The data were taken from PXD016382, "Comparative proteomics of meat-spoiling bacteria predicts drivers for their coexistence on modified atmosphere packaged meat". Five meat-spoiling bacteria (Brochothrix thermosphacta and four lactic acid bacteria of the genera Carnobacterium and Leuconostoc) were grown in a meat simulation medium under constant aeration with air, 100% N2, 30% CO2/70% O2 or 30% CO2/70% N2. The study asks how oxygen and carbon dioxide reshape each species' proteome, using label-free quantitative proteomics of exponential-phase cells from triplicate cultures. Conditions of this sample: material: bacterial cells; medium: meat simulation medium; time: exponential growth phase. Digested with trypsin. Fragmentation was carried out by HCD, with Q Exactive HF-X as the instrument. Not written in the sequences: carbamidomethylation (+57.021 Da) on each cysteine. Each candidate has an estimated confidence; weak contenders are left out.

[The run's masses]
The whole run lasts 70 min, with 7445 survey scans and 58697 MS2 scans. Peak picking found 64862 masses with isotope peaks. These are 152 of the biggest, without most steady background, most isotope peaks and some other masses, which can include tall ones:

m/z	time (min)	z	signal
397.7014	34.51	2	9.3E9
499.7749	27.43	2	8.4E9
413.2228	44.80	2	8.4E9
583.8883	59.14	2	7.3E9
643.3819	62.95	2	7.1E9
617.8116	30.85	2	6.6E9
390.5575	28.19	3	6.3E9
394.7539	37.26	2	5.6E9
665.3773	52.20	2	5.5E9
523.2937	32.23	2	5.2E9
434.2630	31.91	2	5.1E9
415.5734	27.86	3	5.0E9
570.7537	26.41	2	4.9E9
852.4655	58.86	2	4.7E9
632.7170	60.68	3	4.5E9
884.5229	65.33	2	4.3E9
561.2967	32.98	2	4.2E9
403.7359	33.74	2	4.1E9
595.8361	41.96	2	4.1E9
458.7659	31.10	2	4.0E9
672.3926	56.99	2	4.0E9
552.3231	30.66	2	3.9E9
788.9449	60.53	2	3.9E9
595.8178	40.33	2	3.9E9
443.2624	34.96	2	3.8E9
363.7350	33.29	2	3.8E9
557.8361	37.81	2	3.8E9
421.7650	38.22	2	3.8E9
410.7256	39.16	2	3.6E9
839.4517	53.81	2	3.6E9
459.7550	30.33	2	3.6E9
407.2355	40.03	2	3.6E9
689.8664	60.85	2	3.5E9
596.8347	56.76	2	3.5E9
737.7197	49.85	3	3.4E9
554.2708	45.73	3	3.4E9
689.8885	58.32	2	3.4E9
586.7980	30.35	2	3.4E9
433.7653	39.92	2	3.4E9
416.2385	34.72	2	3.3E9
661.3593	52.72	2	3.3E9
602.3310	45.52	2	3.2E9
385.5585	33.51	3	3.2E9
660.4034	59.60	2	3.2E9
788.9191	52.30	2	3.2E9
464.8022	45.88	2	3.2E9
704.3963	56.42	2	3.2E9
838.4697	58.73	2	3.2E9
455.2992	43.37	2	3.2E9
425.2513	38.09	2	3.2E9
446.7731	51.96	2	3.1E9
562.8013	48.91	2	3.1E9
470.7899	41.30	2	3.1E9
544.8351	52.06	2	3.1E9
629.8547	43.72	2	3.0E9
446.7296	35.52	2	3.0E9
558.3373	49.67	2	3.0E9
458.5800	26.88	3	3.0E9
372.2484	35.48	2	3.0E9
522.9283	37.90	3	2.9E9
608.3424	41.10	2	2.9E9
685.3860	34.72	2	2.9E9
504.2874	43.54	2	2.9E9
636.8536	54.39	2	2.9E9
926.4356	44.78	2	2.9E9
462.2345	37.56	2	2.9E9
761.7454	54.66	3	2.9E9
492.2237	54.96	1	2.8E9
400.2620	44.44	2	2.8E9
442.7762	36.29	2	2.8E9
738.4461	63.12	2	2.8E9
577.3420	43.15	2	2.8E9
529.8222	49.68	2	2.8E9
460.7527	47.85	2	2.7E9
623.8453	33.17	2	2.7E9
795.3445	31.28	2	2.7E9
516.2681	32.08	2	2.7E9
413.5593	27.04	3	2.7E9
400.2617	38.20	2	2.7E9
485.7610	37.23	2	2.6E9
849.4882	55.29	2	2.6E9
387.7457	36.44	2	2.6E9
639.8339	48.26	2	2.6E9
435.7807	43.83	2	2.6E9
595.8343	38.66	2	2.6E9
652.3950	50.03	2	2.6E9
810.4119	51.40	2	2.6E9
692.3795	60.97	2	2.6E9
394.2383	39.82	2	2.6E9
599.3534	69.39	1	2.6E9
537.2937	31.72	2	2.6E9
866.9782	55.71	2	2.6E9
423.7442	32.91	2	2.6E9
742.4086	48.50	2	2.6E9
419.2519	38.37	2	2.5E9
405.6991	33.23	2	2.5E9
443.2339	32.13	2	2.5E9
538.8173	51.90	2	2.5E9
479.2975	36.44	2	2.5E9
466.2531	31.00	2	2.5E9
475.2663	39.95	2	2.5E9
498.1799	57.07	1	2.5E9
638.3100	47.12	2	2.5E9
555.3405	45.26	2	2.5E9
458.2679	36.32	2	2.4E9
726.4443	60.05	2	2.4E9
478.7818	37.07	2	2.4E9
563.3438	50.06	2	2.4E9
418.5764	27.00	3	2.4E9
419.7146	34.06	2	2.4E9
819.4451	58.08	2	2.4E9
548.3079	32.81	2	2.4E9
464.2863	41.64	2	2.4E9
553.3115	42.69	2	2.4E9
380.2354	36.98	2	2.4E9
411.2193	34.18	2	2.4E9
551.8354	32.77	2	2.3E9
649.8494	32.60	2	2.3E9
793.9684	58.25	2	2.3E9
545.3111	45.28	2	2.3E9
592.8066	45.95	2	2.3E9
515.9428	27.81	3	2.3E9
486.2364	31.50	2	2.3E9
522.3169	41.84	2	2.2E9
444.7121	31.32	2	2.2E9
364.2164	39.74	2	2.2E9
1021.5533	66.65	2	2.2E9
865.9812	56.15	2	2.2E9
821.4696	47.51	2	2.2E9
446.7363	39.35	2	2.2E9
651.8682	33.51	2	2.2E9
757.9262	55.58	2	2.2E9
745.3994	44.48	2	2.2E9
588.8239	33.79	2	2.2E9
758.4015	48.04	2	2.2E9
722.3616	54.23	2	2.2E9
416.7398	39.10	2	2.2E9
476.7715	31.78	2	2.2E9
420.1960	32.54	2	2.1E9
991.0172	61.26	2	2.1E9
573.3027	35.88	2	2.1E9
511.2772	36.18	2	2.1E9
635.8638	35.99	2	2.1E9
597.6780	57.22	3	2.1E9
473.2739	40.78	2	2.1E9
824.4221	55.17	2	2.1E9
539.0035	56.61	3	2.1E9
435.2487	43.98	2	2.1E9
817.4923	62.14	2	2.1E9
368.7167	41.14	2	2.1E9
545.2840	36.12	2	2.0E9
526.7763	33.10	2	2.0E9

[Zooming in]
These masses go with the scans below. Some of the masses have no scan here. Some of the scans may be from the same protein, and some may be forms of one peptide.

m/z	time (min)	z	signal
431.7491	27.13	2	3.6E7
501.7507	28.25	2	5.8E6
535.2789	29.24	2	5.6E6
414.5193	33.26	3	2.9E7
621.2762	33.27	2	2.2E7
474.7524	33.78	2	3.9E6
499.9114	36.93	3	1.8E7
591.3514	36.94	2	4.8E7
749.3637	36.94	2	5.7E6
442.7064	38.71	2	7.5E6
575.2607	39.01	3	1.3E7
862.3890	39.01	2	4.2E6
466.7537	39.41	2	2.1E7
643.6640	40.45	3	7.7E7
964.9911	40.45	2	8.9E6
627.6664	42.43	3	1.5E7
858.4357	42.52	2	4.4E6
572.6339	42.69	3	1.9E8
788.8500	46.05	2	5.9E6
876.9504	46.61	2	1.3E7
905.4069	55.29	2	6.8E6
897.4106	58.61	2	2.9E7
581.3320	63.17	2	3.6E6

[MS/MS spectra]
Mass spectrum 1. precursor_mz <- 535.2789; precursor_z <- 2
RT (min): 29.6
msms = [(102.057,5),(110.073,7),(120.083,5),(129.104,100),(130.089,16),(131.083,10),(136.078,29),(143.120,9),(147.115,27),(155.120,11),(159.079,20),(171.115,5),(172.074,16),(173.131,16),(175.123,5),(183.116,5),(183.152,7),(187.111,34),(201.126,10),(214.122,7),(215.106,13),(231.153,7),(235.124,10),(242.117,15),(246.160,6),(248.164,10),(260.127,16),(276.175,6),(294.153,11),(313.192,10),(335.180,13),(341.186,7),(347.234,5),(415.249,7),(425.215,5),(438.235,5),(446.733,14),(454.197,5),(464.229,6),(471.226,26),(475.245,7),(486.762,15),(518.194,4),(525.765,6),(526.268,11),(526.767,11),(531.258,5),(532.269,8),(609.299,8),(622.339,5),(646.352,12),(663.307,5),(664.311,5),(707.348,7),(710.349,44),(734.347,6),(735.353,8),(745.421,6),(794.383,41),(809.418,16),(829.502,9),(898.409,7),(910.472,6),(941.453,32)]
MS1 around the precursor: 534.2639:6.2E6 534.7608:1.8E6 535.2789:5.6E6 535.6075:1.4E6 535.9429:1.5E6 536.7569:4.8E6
Assignment: KFSGSVEGMK (prob. 90%)
From: Cytochrome bb' ubiquinol oxidase (Subunit I) (cydA, A0A1D2KF79)
Peak labels:
| m/z | ion |
|---|---|
| 147.115 | y1+ |
| 335.180 | y3+ |
| 464.229 | y4+ |
| 707.348 | y7+ |
| 794.383 | y8+ |
| 941.453 | y9+ |
| 471.226 | y9++ |
| 276.175 | b2+ |
| 129.104 | y1-H2O+ |
| 130.089 | y1-NH3+ |
| 526.268 | prec-H2O++ |
| 526.767 | prec-NH3++ |
| 102.057 | imm E |
| 120.083 | imm F |
Likely co-fragmented peptide: TGTVTM(+15.99)DVTK (2+, m/z 534.77): b2+ 159.079, y2+ 248.164, b3+ 260.127, y3+ 347.234, y5+ 609.299, y6+ 710.349, y7+ 809.418, y8+ 910.472

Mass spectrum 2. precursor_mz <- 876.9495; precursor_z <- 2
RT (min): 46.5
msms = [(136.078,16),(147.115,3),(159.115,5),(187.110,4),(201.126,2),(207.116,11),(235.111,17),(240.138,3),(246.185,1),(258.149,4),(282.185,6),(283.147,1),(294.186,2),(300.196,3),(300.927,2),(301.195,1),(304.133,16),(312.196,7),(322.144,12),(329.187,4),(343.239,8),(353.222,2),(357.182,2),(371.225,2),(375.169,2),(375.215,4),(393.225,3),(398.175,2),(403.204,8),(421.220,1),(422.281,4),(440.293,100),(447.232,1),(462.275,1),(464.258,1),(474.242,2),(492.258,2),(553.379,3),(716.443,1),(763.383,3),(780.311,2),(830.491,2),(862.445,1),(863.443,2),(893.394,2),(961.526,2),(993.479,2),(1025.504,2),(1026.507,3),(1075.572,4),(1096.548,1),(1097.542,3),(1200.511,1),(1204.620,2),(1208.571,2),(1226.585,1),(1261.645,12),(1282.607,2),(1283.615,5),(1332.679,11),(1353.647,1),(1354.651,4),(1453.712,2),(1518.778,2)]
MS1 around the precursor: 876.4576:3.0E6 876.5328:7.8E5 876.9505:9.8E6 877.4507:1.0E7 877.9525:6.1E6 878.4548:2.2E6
Assignment: YASVAGENMNYIPPVK (prob. 99%)
From: Cytochrome bb' ubiquinol oxidase (Subunit I) (cydA, A0A1D2KF79)
Peak labels:
| m/z | ion |
|---|---|
| 147.115 | y1+ |
| 246.185 | y2+ |
| 343.239 | y3+ |
| 440.293 | y4+ |
| 553.379 | y5+ |
| 716.443 | y6+ |
| 830.491 | y7+ |
| 961.526 | y8+ |
| 1075.572 | y9+ |
| 1204.620 | y10+ |
| 1261.645 | y11+ |
| 1332.679 | y12+ |
| 1518.778 | y14+ |
| 235.111 | b2+ |
| 322.144 | b3+ |
| 1200.511 | b11+ |
| 422.281 | y4-H2O+ |
| 304.133 | b3-H2O+ |
| 403.204 | b4-H2O+ |
| 474.242 | b5-H2O+ |
| 207.116 | a2+ |
| 159.115 | int(SV-CO) |
| 187.110 | int(SV) |
| 240.138 | int(ASV-H2O) |
| 258.149 | int(ASV) |
| 294.186 | int(PPV) |
| 329.187 | int(ASVA) |
| 357.182 | int(VAGE) |
| 136.078 | imm Y |

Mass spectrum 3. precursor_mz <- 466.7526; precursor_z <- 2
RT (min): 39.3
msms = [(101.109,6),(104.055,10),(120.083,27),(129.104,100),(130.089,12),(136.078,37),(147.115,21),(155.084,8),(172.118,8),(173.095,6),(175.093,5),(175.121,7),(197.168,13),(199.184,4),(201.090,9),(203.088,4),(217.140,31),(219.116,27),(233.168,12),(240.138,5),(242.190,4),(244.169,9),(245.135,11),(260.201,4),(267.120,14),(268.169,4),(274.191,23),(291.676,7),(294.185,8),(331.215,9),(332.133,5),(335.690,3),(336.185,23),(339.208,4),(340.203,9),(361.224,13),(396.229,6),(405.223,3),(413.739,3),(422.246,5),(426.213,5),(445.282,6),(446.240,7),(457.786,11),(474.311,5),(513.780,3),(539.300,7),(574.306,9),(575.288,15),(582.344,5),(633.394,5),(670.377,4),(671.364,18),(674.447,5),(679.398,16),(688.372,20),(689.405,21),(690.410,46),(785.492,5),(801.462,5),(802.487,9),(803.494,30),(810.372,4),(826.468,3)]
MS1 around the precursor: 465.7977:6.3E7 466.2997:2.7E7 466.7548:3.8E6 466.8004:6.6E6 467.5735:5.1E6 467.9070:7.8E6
Assignment: MLIEGDVR (prob. 99%)
From: Putative pre-16S rRNA nuclease (rsmF, A0A1D2KAB7)
Peak labels:
| m/z | ion |
|---|---|
| 175.121 | y1+ |
| 274.191 | y2+ |
| 446.240 | y4+ |
| 575.288 | y5+ |
| 688.372 | y6+ |
| 801.462 | y7+ |
| 245.135 | b2+ |
| 217.140 | a2+ |
| 104.055 | imm M |

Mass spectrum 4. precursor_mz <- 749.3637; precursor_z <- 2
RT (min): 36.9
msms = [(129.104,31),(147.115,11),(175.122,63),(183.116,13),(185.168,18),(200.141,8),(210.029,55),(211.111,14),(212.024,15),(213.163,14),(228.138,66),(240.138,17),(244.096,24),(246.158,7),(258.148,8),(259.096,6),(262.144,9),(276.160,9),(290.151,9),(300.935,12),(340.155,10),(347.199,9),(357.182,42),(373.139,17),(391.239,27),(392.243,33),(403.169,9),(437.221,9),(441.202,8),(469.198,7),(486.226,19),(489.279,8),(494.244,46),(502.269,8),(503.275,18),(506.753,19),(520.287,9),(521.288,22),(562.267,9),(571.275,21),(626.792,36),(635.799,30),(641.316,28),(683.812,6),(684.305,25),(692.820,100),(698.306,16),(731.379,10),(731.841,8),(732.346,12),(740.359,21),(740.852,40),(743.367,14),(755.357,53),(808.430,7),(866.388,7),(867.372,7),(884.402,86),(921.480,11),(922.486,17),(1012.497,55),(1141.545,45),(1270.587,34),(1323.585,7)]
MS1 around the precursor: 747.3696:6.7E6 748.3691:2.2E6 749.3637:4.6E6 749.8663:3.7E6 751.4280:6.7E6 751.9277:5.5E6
Assignment: INEEKENFGFDR (prob. 99%)
From: Putative pre-16S rRNA nuclease (rsmF, A0A1D2KAB7)
Peak labels:
| m/z | ion |
|---|---|
| 175.122 | y1+ |
| 290.151 | y2+ |
| 437.221 | y3+ |
| 494.244 | y4+ |
| 641.316 | y5+ |
| 755.357 | y6+ |
| 884.402 | y7+ |
| 1012.497 | y8+ |
| 506.753 | y8++ |
| 1141.545 | y9+ |
| 571.275 | y9++ |
| 1270.587 | y10+ |
| 635.799 | y10++ |
| 692.820 | y11++ |
| 228.138 | b2+ |
| 357.182 | b3+ |
| 486.226 | b4+ |
| 743.367 | b6+ |
| 866.388 | y7-H2O+ |
| 867.372 | y7-NH3+ |
| 562.267 | y9-H2O++ |
| 626.792 | y10-H2O++ |
| 683.812 | y11-H2O++ |
| 684.305 | y11-NH3++ |
| 211.111 | b2-NH3+ |
| 340.155 | b3-NH3+ |
| 469.198 | b4-NH3+ |
| 200.141 | a2+ |
| 740.359 | prec-H2O++ |
| 740.852 | prec-NH3++ |
| 240.138 | int(EK-H2O) |
| 244.096 | int(NE) |
| 258.148 | int(EK) |
| 259.096 | int(EE) |
| 373.139 | int(NEE) |

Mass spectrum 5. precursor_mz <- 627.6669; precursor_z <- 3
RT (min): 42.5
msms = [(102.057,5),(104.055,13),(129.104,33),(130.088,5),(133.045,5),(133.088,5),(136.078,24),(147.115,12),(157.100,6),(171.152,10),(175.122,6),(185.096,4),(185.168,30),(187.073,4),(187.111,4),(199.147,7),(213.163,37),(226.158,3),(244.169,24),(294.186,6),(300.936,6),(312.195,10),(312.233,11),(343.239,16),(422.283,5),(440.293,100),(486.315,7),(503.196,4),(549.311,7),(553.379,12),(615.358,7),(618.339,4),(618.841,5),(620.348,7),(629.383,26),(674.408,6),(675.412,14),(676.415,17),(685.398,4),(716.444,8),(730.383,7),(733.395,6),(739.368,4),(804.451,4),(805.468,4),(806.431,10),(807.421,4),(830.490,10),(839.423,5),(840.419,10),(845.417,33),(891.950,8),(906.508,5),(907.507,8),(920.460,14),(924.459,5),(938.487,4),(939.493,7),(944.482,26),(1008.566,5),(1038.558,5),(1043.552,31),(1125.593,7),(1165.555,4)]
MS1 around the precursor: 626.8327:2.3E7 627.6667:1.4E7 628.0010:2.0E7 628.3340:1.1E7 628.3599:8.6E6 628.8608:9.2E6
Compared with scan 2, this peptide measures about 128.09 Da heavier. Recurring here: scan 2's y1+, y3+, y4+, y5+, y6+ and y7+.
Assignment: KYASVAGENMNYIPPVK (prob. 98%)
From: Cytochrome bb' ubiquinol oxidase (Subunit I) (cydA, A0A1D2KF79)
Peak labels:
| m/z | ion |
|---|---|
| 147.115 | y1+ |
| 343.239 | y3+ |
| 440.293 | y4+ |
| 553.379 | y5+ |
| 716.444 | y6+ |
| 830.490 | y7+ |
| 549.311 | b5+ |
| 620.348 | b6+ |
| 920.460 | b9+ |
| 1165.555 | b11+ |
| 129.104 | y1-H2O+ |
| 130.088 | y1-NH3+ |
| 422.283 | y4-H2O+ |
| 294.186 | int(PPV) |
| 102.057 | imm E |
| 104.055 | imm M |
| 136.078 | imm Y |

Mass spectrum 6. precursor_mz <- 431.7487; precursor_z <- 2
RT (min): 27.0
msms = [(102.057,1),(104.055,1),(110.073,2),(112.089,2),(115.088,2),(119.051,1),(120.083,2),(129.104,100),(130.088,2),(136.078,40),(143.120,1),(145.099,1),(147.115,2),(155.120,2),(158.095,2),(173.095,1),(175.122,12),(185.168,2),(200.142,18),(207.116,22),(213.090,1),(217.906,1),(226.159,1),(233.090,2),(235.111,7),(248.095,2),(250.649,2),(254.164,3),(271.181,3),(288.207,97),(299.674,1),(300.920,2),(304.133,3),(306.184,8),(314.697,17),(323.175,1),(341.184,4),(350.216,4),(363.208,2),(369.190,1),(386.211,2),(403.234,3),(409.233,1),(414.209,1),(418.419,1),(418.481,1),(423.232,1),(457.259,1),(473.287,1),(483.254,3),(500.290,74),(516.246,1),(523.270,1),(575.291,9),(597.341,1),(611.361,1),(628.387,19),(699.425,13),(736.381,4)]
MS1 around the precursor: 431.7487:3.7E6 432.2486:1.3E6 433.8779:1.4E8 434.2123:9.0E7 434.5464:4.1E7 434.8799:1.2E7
Assignment: YAKPDLR (prob. 99%)
From: Putative phosphoglycerate mutase (BTBSAS_60053, A0A2X0Q2N4)
Peak labels:
| m/z | ion |
|---|---|
| 175.122 | y1+ |
| 288.207 | y2+ |
| 403.234 | y3+ |
| 500.290 | y4+ |
| 250.649 | y4++ |
| 628.387 | y5+ |
| 314.697 | y5++ |
| 699.425 | y6+ |
| 350.216 | y6++ |
| 235.111 | b2+ |
| 363.208 | b3+ |
| 575.291 | b5+ |
| 158.095 | y1-NH3+ |
| 271.181 | y2-NH3+ |
| 386.211 | y3-NH3+ |
| 611.361 | y5-NH3+ |
| 306.184 | y5-NH3++ |
| 207.116 | a2+ |
| 423.232 | prec-NH3++ |
| 200.142 | int(AK) |
| 213.090 | int(PD) |
| 226.159 | int(KP) |
| 341.184 | int(KPD) |
| 112.089 | imm R-NH3 |
| 136.078 | imm Y |

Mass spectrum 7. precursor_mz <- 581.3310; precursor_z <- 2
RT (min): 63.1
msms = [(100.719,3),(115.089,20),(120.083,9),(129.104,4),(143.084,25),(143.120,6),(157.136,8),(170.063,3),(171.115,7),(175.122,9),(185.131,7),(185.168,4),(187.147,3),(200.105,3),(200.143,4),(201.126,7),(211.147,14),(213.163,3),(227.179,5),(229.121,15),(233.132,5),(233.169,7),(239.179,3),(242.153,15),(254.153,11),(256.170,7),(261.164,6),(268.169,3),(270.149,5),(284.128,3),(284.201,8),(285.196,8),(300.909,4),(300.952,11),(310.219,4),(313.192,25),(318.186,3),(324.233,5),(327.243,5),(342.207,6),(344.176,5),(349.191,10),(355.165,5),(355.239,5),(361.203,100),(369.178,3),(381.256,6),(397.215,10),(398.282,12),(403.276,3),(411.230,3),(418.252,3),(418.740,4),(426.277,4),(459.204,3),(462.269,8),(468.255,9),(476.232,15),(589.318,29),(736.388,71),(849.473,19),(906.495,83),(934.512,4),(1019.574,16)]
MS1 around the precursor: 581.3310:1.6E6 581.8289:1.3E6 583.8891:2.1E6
Assignment: AALGLFLDWR (prob. 99%)
From: Cytochrome bb' ubiquinol oxidase (Subunit I) (cydA, A0A1D2KF79)
Peak labels:
| m/z | ion |
|---|---|
| 175.122 | y1+ |
| 361.203 | y2+ |
| 476.232 | y3+ |
| 589.318 | y4+ |
| 736.388 | y5+ |
| 849.473 | y6+ |
| 906.495 | y7+ |
| 1019.574 | y8+ |
| 143.084 | b2+ |
| 256.170 | b3+ |
| 313.192 | b4+ |
| 426.277 | b5+ |
| 344.176 | y2-NH3+ |
| 459.204 | y3-NH3+ |
| 115.089 | a2+ |
| 285.196 | a4+ |
| 398.282 | a5+ |
| 143.120 | int(LG-CO) |
| 157.136 | int(AL-CO) |
| 171.115 | int(LG) |
| 185.131 | int(AL) |
| 201.126 | int(LD-CO) |
| 229.121 | int(LD) |
| 233.169 | int(LF-CO) |
| 242.153 | int(ALG) |
| 261.164 | int(LF) |
| 284.201 | int(LGL) |
| 318.186 | int(GLF) |
| 355.239 | int(ALGL) |
| 120.083 | imm F |

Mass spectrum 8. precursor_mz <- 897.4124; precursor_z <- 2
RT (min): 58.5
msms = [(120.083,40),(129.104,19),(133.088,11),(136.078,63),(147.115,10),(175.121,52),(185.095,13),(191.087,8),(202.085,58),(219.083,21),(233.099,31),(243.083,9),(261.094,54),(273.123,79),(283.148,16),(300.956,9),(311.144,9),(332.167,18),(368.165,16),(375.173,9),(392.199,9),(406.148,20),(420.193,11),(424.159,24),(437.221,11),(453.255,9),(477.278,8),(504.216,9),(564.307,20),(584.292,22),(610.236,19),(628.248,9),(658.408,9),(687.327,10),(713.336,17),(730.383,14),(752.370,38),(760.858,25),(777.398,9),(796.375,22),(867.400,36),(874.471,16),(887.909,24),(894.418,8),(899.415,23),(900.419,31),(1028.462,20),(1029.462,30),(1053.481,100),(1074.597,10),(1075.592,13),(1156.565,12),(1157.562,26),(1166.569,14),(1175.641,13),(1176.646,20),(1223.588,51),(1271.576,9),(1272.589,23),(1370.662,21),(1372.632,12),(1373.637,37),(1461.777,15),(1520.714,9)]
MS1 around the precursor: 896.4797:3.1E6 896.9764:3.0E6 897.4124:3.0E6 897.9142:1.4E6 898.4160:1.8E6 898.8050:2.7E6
Assignment: EMYFGIWDGMSSTAAK (prob. 99%)
From: Putative phosphoglycerate mutase (BTBSAS_60053, A0A2X0Q2N4)
Peak labels:
| m/z | ion |
|---|---|
| 147.115 | y1+ |
| 477.278 | y5+ |
| 564.307 | y6+ |
| 752.370 | y8+ |
| 867.400 | y9+ |
| 1053.481 | y10+ |
| 1166.569 | y11+ |
| 1223.588 | y12+ |
| 1370.662 | y13+ |
| 261.094 | b2+ |
| 424.159 | b3+ |
| 628.248 | b5+ |
| 129.104 | y1-H2O+ |
| 243.083 | b2-H2O+ |
| 406.148 | b3-H2O+ |
| 610.236 | b5-H2O+ |
| 233.099 | a2+ |
| 283.148 | int(YF-CO) |
| 311.144 | int(YF) |
| 368.165 | int(YFG) |
| 120.083 | imm F |
| 136.078 | imm Y |
Likely co-fragmented peptide: M(+15.99)ALGDLTTVTEDLQIR (2+, m/z 896.47): y1+ 175.121, b2+ 219.083, b3+ 332.167, b5+ 504.216, y7+ 874.471, y9+ 1074.597, y10+ 1175.641

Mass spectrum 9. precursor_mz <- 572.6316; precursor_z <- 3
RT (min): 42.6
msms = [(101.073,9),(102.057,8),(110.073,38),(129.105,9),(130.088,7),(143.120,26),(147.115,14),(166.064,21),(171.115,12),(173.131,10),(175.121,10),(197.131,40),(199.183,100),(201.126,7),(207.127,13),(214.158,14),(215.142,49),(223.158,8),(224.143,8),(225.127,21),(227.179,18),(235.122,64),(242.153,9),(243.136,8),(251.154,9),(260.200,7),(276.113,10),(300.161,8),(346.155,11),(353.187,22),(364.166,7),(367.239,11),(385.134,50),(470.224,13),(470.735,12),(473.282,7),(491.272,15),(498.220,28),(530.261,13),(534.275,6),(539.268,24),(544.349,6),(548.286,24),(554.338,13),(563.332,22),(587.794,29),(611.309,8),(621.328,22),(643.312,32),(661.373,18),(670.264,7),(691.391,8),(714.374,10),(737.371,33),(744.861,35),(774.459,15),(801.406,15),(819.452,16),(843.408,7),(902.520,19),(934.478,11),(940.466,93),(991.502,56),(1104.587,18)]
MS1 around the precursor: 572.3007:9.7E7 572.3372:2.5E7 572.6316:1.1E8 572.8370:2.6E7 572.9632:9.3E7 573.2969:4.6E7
Assignment: ELGLEPHPEGGYYVR (prob. 90%)
From: Cupin (BTBSAS_40007, A0A1D2K3K9)
Peak labels:
| m/z | ion |
|---|---|
| 175.121 | y1+ |
| 714.374 | y6+ |
| 843.408 | y7+ |
| 940.466 | y8+ |
| 470.735 | y8++ |
| 539.268 | y9++ |
| 587.794 | y10++ |
| 737.371 | y13++ |
| 243.136 | b2+ |
| 300.161 | b3+ |
| 530.261 | b10++ |
| 643.312 | y11-H2O++ |
| 225.127 | b2-H2O+ |
| 621.328 | b6-H2O+ |
| 102.057 | a1+ |
| 215.142 | a2+ |
| 346.155 | int(EPH-H2O) |
| 364.166 | int(EPH) |
| 110.073 | imm H |

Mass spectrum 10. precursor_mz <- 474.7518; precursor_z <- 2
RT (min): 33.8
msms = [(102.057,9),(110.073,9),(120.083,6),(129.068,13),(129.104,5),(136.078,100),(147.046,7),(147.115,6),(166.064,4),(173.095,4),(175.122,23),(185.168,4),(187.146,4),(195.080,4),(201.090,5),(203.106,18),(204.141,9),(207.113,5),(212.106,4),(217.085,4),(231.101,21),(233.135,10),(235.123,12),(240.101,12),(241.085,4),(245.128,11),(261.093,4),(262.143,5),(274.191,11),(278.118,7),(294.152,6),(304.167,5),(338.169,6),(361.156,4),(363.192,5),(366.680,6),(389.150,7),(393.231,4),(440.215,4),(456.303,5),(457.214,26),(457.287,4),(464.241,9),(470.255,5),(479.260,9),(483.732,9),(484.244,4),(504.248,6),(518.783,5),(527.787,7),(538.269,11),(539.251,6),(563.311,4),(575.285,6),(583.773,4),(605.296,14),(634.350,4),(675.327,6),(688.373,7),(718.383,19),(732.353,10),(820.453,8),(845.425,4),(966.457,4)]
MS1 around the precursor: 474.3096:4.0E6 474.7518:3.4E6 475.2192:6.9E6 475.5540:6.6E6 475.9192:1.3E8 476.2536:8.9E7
Relative to scan 3, the neutral mass is about 16.00 Da heavier. The peaks in common include that scan's y1+, y2+, y5+ and y6+.
Assignment: M(+15.99)LIEGDVR (prob. 90%)
From: Putative pre-16S rRNA nuclease (rsmF, A0A1D2KAB7)
Peak labels:
| m/z | ion |
|---|---|
| 175.122 | y1+ |
| 274.191 | y2+ |
| 575.285 | y5+ |
| 688.373 | y6+ |
| 233.135 | a2+ |

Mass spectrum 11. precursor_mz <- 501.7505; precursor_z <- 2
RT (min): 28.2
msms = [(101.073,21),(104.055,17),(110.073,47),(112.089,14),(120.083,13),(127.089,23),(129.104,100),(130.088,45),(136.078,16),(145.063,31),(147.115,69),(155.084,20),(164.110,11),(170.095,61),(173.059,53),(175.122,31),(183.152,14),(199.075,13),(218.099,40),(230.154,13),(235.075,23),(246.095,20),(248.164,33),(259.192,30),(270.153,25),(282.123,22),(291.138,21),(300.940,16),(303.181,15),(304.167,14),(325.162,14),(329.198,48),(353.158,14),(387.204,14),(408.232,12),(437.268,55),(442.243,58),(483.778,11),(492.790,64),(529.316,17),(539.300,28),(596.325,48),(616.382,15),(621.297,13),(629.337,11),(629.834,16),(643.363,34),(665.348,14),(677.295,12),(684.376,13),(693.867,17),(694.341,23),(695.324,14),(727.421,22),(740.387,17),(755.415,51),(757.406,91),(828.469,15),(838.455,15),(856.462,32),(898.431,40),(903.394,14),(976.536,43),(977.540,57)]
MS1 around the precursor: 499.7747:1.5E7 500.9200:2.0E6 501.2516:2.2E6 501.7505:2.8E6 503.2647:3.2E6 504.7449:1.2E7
Assignment: NMNNSIGPR (prob. 99%)
From: Putative pre-16S rRNA nuclease (rsmF, A0A1D2KAB7)
Peak labels:
| m/z | ion |
|---|---|
| 175.122 | y1+ |
| 329.198 | y3+ |
| 529.316 | y5+ |
| 643.363 | y6+ |
| 757.406 | y7+ |
| 246.095 | b2+ |
| 740.387 | y7-NH3+ |
| 218.099 | a2+ |
| 104.055 | imm M |
| 112.089 | imm R-NH3 |

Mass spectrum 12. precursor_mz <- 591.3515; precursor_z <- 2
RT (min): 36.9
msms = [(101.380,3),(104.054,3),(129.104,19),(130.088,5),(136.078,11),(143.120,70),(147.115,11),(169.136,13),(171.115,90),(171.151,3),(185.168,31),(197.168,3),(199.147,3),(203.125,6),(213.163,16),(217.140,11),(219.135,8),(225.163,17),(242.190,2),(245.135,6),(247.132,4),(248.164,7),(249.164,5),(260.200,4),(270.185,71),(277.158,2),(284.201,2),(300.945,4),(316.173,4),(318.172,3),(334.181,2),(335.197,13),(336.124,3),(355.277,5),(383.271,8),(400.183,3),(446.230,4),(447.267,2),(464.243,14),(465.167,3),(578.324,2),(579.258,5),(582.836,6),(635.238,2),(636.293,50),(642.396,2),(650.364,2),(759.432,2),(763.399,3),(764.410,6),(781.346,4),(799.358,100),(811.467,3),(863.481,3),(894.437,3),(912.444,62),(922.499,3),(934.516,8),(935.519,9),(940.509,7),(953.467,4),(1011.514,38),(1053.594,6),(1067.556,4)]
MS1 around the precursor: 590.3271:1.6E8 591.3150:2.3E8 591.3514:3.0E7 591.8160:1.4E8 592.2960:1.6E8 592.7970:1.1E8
Assignment: KLESSTLYLK (prob. 90%)
From: Cytochrome bb' ubiquinol oxidase (Subunit I) (cydA, A0A1D2KF79)
Peak labels:
| m/z | ion |
|---|---|
| 147.115 | y1+ |
| 260.200 | y2+ |
| 811.467 | y7+ |
| 940.509 | y8+ |
| 1053.594 | y9+ |
| 242.190 | b2+ |
| 759.432 | b7+ |
| 922.499 | b8+ |
| 129.104 | y1-H2O+ |
| 130.088 | y1-NH3+ |
| 225.163 | b2-NH3+ |
| 582.836 | prec-NH3++ |
| 136.078 | imm Y |
Likely co-fragmented peptide: AVVLYGDESTK (2+, m/z 591.32): b2+ 171.115, y2+ 248.164, b3+ 270.185, y3+ 335.197, b4+ 383.271, y4+ 464.243, y6+ 636.293, y7+ 799.358, y8+ 912.444, y9+ 1011.514

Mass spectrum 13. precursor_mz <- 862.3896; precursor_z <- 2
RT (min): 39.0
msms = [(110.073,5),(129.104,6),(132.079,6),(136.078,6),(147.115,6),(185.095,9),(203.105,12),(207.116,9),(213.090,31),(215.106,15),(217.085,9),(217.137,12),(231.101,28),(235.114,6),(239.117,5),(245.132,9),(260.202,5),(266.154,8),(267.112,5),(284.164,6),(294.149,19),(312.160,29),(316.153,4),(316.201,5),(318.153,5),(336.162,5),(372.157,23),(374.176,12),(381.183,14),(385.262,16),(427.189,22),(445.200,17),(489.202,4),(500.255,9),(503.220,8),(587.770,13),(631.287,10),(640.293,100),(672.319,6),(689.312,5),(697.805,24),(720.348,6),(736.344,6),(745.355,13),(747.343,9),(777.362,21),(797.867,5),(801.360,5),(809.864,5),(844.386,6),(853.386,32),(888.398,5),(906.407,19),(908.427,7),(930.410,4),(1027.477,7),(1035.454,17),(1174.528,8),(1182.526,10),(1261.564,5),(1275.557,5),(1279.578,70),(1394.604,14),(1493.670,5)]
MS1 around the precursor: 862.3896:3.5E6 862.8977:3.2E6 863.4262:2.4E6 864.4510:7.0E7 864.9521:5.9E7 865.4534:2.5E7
Assignment: ETVDPFEEGGYKHES (prob. 99%)
From: Cytochrome bb' ubiquinol oxidase (Subunit I) (cydA, A0A1D2KF79)
Peak labels:
| m/z | ion |
|---|---|
| 372.157 | y3+ |
| 500.255 | y4+ |
| 720.348 | y6+ |
| 777.362 | y7+ |
| 906.407 | y8+ |
| 1035.454 | y9+ |
| 1182.526 | y10+ |
| 1279.578 | y11+ |
| 640.293 | y11++ |
| 1394.604 | y12+ |
| 697.805 | y12++ |
| 1493.670 | y13+ |
| 747.343 | y13++ |
| 797.867 | y14++ |
| 231.101 | b2+ |
| 445.200 | b4+ |
| 809.864 | b14++ |
| 217.085 | y2-H2O+ |
| 888.398 | y8-H2O+ |
| 1261.564 | y11-H2O+ |
| 631.287 | y11-H2O++ |
| 213.090 | b2-H2O+ |
| 312.160 | b3-H2O+ |
| 427.189 | b4-H2O+ |
| 736.344 | b13-H2O++ |
| 801.360 | b14-NH3++ |
| 203.105 | a2+ |
| 853.386 | prec-H2O++ |
| 215.106 | int(VD) |
| 217.137 | int(PF-CO) |
| 239.117 | int(HE-CO) |
| 245.132 | int(PF) |
| 267.112 | int(HE) |
| 316.153 | int(TVD) |
| 374.176 | int(PFE) |
| 489.202 | int(DPFE) |
| 503.220 | int(PFEE) |
| 110.073 | imm H |
| 136.078 | imm Y |

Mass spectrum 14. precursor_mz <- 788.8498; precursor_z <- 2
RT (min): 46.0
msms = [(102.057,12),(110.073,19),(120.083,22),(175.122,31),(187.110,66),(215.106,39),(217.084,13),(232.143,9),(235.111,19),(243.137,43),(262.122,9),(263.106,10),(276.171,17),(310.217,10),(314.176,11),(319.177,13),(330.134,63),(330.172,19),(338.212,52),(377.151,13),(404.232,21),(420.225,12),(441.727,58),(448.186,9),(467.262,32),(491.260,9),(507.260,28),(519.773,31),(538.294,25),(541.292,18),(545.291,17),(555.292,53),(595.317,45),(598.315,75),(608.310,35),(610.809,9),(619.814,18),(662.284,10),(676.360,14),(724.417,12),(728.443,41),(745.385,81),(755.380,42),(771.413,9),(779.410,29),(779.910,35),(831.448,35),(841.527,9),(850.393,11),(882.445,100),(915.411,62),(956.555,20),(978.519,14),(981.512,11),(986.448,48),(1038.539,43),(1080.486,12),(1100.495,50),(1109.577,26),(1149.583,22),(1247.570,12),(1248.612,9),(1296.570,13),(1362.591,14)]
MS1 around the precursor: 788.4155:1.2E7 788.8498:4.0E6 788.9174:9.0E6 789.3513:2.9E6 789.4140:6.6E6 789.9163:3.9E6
Assignment: DVDFNACFTSTSGR (prob. 99%)
From: Putative phosphoglycerate mutase (BTBSAS_60053, A0A2X0Q2N4)
Peak labels:
| m/z | ion |
|---|---|
| 175.122 | y1+ |
| 232.143 | y2+ |
| 319.177 | y3+ |
| 420.225 | y4+ |
| 507.260 | y5+ |
| 608.310 | y6+ |
| 755.380 | y7+ |
| 915.411 | y8+ |
| 986.448 | y9+ |
| 1100.495 | y10+ |
| 1247.570 | y11+ |
| 1362.591 | y12+ |
| 215.106 | b2+ |
| 330.134 | b3+ |
| 662.284 | b6+ |
| 187.110 | a2+ |
| 377.151 | int(DFN) |
| 448.186 | int(DFNA) |
| 120.083 | imm F |
Likely co-fragmented peptide: RYNNSTNTETDIDLPSANVLK (3+, m/z 789.07): y7+ 728.443, y8+ 841.527, b7+ 850.393, y9+ 956.555, b9+ 1080.486, b11+ 1296.570

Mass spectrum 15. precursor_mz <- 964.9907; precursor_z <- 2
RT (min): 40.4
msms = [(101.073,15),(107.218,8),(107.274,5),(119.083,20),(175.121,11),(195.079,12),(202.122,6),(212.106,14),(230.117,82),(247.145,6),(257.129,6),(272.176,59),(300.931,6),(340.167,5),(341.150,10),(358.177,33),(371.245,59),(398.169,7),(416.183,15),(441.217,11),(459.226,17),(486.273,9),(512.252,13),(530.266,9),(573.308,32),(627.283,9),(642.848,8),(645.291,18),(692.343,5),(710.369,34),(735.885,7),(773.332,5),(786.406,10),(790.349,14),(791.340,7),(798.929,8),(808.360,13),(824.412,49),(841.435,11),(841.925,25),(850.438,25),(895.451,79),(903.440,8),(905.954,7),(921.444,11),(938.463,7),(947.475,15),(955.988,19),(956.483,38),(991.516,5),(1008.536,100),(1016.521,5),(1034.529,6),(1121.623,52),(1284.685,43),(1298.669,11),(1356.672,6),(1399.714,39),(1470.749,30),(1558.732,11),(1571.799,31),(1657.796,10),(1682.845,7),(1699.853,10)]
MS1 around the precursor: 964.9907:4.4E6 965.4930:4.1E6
Assignment: TQQTADYILANHSDVPR (prob. 99%)
From: Putative phosphoglycerate mutase (BTBSAS_60053, A0A2X0Q2N4)
Peak labels:
| m/z | ion |
|---|---|
| 175.121 | y1+ |
| 272.176 | y2+ |
| 371.245 | y3+ |
| 486.273 | y4+ |
| 573.308 | y5+ |
| 710.369 | y6+ |
| 824.412 | y7+ |
| 895.451 | y8+ |
| 1008.536 | y9+ |
| 1121.623 | y10+ |
| 1284.685 | y11+ |
| 642.848 | y11++ |
| 1399.714 | y12+ |
| 1470.749 | y13+ |
| 735.885 | y13++ |
| 1571.799 | y14+ |
| 786.406 | y14++ |
| 1699.853 | y15+ |
| 850.438 | y15++ |
| 230.117 | b2+ |
| 358.177 | b3+ |
| 459.226 | b4+ |
| 530.266 | b5+ |
| 645.291 | b6+ |
| 808.360 | b7+ |
| 921.444 | b8+ |
| 1034.529 | b9+ |
| 1356.672 | b12+ |
| 1558.732 | b14+ |
| 1657.796 | b15+ |
| 991.516 | y9-NH3+ |
| 1682.845 | y15-NH3+ |
| 841.435 | y15-H2O++ |
| 841.925 | y15-NH3++ |
| 905.954 | y16-NH3++ |
| 212.106 | b2-H2O+ |
| 340.167 | b3-H2O+ |
| 341.150 | b3-NH3+ |
| 441.217 | b4-H2O+ |
| 512.252 | b5-H2O+ |
| 627.283 | b6-H2O+ |
| 790.349 | b7-H2O+ |
| 903.440 | b8-H2O+ |
| 1016.521 | b9-H2O+ |
| 202.122 | a2+ |
| 955.988 | prec-H2O++ |
| 956.483 | prec-NH3++ |
| 257.129 | int(QQ) |
| 416.183 | int(QTAD) |
| 101.073 | imm Q |

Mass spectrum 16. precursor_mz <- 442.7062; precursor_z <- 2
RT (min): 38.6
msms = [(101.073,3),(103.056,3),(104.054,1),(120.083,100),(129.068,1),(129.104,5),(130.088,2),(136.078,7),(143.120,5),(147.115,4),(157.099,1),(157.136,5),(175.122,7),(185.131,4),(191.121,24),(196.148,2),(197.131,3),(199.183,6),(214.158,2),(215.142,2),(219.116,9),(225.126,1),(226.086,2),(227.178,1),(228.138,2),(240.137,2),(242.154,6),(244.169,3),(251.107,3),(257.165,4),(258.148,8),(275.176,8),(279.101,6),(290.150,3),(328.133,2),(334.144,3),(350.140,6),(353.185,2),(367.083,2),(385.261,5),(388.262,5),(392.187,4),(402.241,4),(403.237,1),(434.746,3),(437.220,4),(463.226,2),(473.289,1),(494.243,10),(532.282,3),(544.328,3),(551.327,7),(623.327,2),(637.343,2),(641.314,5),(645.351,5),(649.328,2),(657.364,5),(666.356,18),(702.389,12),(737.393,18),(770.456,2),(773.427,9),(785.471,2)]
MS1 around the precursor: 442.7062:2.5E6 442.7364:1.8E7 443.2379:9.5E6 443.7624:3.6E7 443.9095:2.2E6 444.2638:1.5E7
Relative to scan 4, this peptide measures about 613.31 Da lighter. Shared peaks include scan 4's y1+, y2+, y3+, y4+ and y5+.
Assignment: ENFGFDR (prob. 99%)
From: Putative pre-16S rRNA nuclease (rsmF, A0A1D2KAB7)
Peak labels:
| m/z | ion |
|---|---|
| 175.122 | y1+ |
| 290.150 | y2+ |
| 437.220 | y3+ |
| 494.243 | y4+ |
| 641.314 | y5+ |
| 226.086 | b2-H2O+ |
| 120.083 | imm F |

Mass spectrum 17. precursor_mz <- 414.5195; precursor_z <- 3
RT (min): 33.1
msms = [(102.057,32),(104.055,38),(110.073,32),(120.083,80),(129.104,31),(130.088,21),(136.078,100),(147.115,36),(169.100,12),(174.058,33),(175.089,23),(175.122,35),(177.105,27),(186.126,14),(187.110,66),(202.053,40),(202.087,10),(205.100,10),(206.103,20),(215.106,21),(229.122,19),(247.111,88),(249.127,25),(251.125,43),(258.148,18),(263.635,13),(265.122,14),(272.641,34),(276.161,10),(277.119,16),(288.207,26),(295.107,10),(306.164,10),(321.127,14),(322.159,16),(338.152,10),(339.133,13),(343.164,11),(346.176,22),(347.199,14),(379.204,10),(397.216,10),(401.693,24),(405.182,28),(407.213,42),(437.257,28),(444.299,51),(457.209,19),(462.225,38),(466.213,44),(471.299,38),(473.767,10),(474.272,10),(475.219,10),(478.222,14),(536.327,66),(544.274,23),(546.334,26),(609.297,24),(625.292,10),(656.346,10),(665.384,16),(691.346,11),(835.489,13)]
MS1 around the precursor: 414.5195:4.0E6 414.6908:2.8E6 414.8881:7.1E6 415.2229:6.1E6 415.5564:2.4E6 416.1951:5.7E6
Assignment: EYEEFHTMR (prob. 99%)
From: Putative phosphoglycerate mutase (BTBSAS_60053, A0A2X0Q2N4)
Peak labels:
| m/z | ion |
|---|---|
| 175.122 | y1+ |
| 306.164 | y2+ |
| 407.213 | y3+ |
| 544.274 | y4+ |
| 272.641 | y4++ |
| 691.346 | y5+ |
| 346.176 | y5++ |
| 475.219 | y7++ |
| 263.635 | y4-H2O++ |
| 401.693 | y6-H2O++ |
| 466.213 | y7-H2O++ |
| 102.057 | a1+ |
| 265.122 | a2+ |
| 104.055 | imm M |
| 110.073 | imm H |
| 120.083 | imm F |
| 136.078 | imm Y |

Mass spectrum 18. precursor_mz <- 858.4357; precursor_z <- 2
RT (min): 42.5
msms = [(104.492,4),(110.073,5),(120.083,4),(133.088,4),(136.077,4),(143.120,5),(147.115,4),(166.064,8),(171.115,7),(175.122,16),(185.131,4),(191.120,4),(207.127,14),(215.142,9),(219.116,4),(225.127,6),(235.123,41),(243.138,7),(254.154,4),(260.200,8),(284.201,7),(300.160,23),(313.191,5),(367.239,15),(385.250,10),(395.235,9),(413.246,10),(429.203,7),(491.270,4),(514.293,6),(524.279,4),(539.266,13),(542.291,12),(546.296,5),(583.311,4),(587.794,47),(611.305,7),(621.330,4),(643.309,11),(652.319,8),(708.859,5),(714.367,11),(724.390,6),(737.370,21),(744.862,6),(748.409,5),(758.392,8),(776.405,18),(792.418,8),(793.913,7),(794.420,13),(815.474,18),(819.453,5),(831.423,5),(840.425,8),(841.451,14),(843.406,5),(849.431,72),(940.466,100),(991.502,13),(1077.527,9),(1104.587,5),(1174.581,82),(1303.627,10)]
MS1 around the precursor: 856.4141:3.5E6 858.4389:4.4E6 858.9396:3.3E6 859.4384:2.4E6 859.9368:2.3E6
Same neutral mass as scan 9, at another charge and at about the same time. Recurring here: scan 9's b3+, y1+, y6+, y7+, y8+, y9++, y10++ and y13++.
Assignment: ELGLEPHPEGGYYVR (prob. 99%)
From: Cupin (BTBSAS_40007, A0A1D2K3K9)
Peak labels:
| m/z | ion |
|---|---|
| 175.122 | y1+ |
| 714.367 | y6+ |
| 843.406 | y7+ |
| 940.466 | y8+ |
| 1077.527 | y9+ |
| 539.266 | y9++ |
| 1174.581 | y10+ |
| 587.794 | y10++ |
| 1303.627 | y11+ |
| 652.319 | y11++ |
| 708.859 | y12++ |
| 737.370 | y13++ |
| 793.913 | y14++ |
| 243.138 | b2+ |
| 300.160 | b3+ |
| 413.246 | b4+ |
| 542.291 | b5+ |
| 776.405 | b7+ |
| 643.309 | y11-H2O++ |
| 225.127 | b2-H2O+ |
| 395.235 | b4-H2O+ |
| 524.279 | b5-H2O+ |
| 621.330 | b6-H2O+ |
| 758.392 | b7-H2O+ |
| 215.142 | a2+ |
| 385.250 | a4+ |
| 514.293 | a5+ |
| 748.409 | a7+ |
| 849.431 | prec-H2O++ |
| 143.120 | int(LG-CO) |
| 171.115 | int(LG) |
| 207.127 | int(PH-CO) |
| 235.123 | int(PH) |
| 284.201 | int(LGL) |
| 110.073 | imm H |
| 136.077 | imm Y |
| 794.420 | y14++ isotope |

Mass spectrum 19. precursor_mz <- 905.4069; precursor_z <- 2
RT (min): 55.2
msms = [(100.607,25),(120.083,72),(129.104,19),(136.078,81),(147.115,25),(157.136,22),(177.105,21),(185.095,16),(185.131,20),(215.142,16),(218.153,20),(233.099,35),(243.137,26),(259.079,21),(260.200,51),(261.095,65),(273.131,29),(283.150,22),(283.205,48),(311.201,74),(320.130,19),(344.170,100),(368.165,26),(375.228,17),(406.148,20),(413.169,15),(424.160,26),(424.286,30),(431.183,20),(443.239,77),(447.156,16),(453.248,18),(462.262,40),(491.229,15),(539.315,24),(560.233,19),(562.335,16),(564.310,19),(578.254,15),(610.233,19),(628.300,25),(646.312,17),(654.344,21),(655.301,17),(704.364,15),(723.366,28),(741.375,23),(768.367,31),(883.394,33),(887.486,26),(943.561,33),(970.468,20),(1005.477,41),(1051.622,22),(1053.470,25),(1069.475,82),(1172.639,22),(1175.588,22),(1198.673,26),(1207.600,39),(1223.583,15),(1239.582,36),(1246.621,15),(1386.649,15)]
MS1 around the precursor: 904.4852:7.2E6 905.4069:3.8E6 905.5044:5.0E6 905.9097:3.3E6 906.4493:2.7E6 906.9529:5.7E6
Relative to scan 8, the neutral mass is about 15.99 Da heavier. The peaks in common include that scan's b2+, b3+, y1+ and y6+. Shifted by that mass: scan 8's y8+ to 768.367, y9+ to 883.394, y10+ to 1069.475, y12+ to 1239.582, y13+ to 1386.649.
Assignment: EMYFGIWDGM(+15.99)SSTAAK (prob. 99%)
From: Putative phosphoglycerate mutase (BTBSAS_60053, A0A2X0Q2N4)
Peak labels:
| m/z | ion |
|---|---|
| 147.115 | y1+ |
| 218.153 | y2+ |
| 564.310 | y6+ |
| 768.367 | y8+ |
| 883.394 | y9+ |
| 1069.475 | y10+ |
| 1239.582 | y12+ |
| 1386.649 | y13+ |
| 261.095 | b2+ |
| 424.160 | b3+ |
| 129.104 | y1-H2O+ |
| 704.364 | y8-CH4SO+ |
| 1005.477 | y10-CH4SO+ |
| 1175.588 | y12-CH4SO+ |
| 406.148 | b3-H2O+ |
| 233.099 | a2+ |
| 368.165 | int(YFG) |
| 120.083 | imm F |
| 136.078 | imm Y |

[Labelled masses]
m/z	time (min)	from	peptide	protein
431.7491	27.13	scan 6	YAKPDLR	Putative phosphoglycerate mutase (A0A2X0Q2N4)
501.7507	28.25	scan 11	NMNNSIGPR	rsmF
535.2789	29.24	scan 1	KFSGSVEGMK	cydA
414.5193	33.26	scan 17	EYEEFHTMR	Putative phosphoglycerate mutase (A0A2X0Q2N4)
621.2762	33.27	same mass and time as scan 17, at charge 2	EYEEFHTMR	Putative phosphoglycerate mutase (A0A2X0Q2N4)
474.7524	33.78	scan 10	M(+15.99)LIEGDVR	rsmF
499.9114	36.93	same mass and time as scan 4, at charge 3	INEEKENFGFDR	rsmF
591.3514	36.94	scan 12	KLESSTLYLK	cydA
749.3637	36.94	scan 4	INEEKENFGFDR	rsmF
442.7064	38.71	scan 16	ENFGFDR	rsmF
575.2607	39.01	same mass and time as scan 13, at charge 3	ETVDPFEEGGYKHES	cydA
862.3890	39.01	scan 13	ETVDPFEEGGYKHES	cydA
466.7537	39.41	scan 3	MLIEGDVR	rsmF
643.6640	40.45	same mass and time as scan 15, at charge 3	TQQTADYILANHSDVPR	Putative phosphoglycerate mutase (A0A2X0Q2N4)
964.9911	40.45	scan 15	TQQTADYILANHSDVPR	Putative phosphoglycerate mutase (A0A2X0Q2N4)
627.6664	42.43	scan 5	KYASVAGENMNYIPPVK	cydA
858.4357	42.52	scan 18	ELGLEPHPEGGYYVR	Cupin (A0A1D2K3K9)
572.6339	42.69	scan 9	ELGLEPHPEGGYYVR	Cupin (A0A1D2K3K9)
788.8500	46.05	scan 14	DVDFNACFTSTSGR	Putative phosphoglycerate mutase (A0A2X0Q2N4)
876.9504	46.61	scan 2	YASVAGENMNYIPPVK	cydA
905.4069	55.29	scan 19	EMYFGIWDGM(+15.99)SSTAAK	Putative phosphoglycerate mutase (A0A2X0Q2N4)
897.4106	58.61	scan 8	EMYFGIWDGMSSTAAK	Putative phosphoglycerate mutase (A0A2X0Q2N4)
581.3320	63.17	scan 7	AALGLFLDWR	cydA

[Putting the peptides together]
- Scans 1, 2, 5, 7, 12 and 13: 6 peptides of Cytochrome bb' ubiquinol oxidase (Subunit I) (cydA, A0A1D2KF79). These scans cover residues 296-305, 314-330, 350-359, 361-370 and 458-472 of its 472 residues.
- Scans 3, 4, 10, 11 and 16: 4 peptides of Putative pre-16S rRNA nuclease (rsmF, A0A1D2KAB7). These scans cover residues 33-44, 64-72 and 106-113 of its 138 residues.
- Scans 6, 8, 14, 15, 17 and 19: 5 peptides of Putative phosphoglycerate mutase (BTBSAS_60053, A0A2X0Q2N4). These scans cover residues 48-110 of its 212 residues.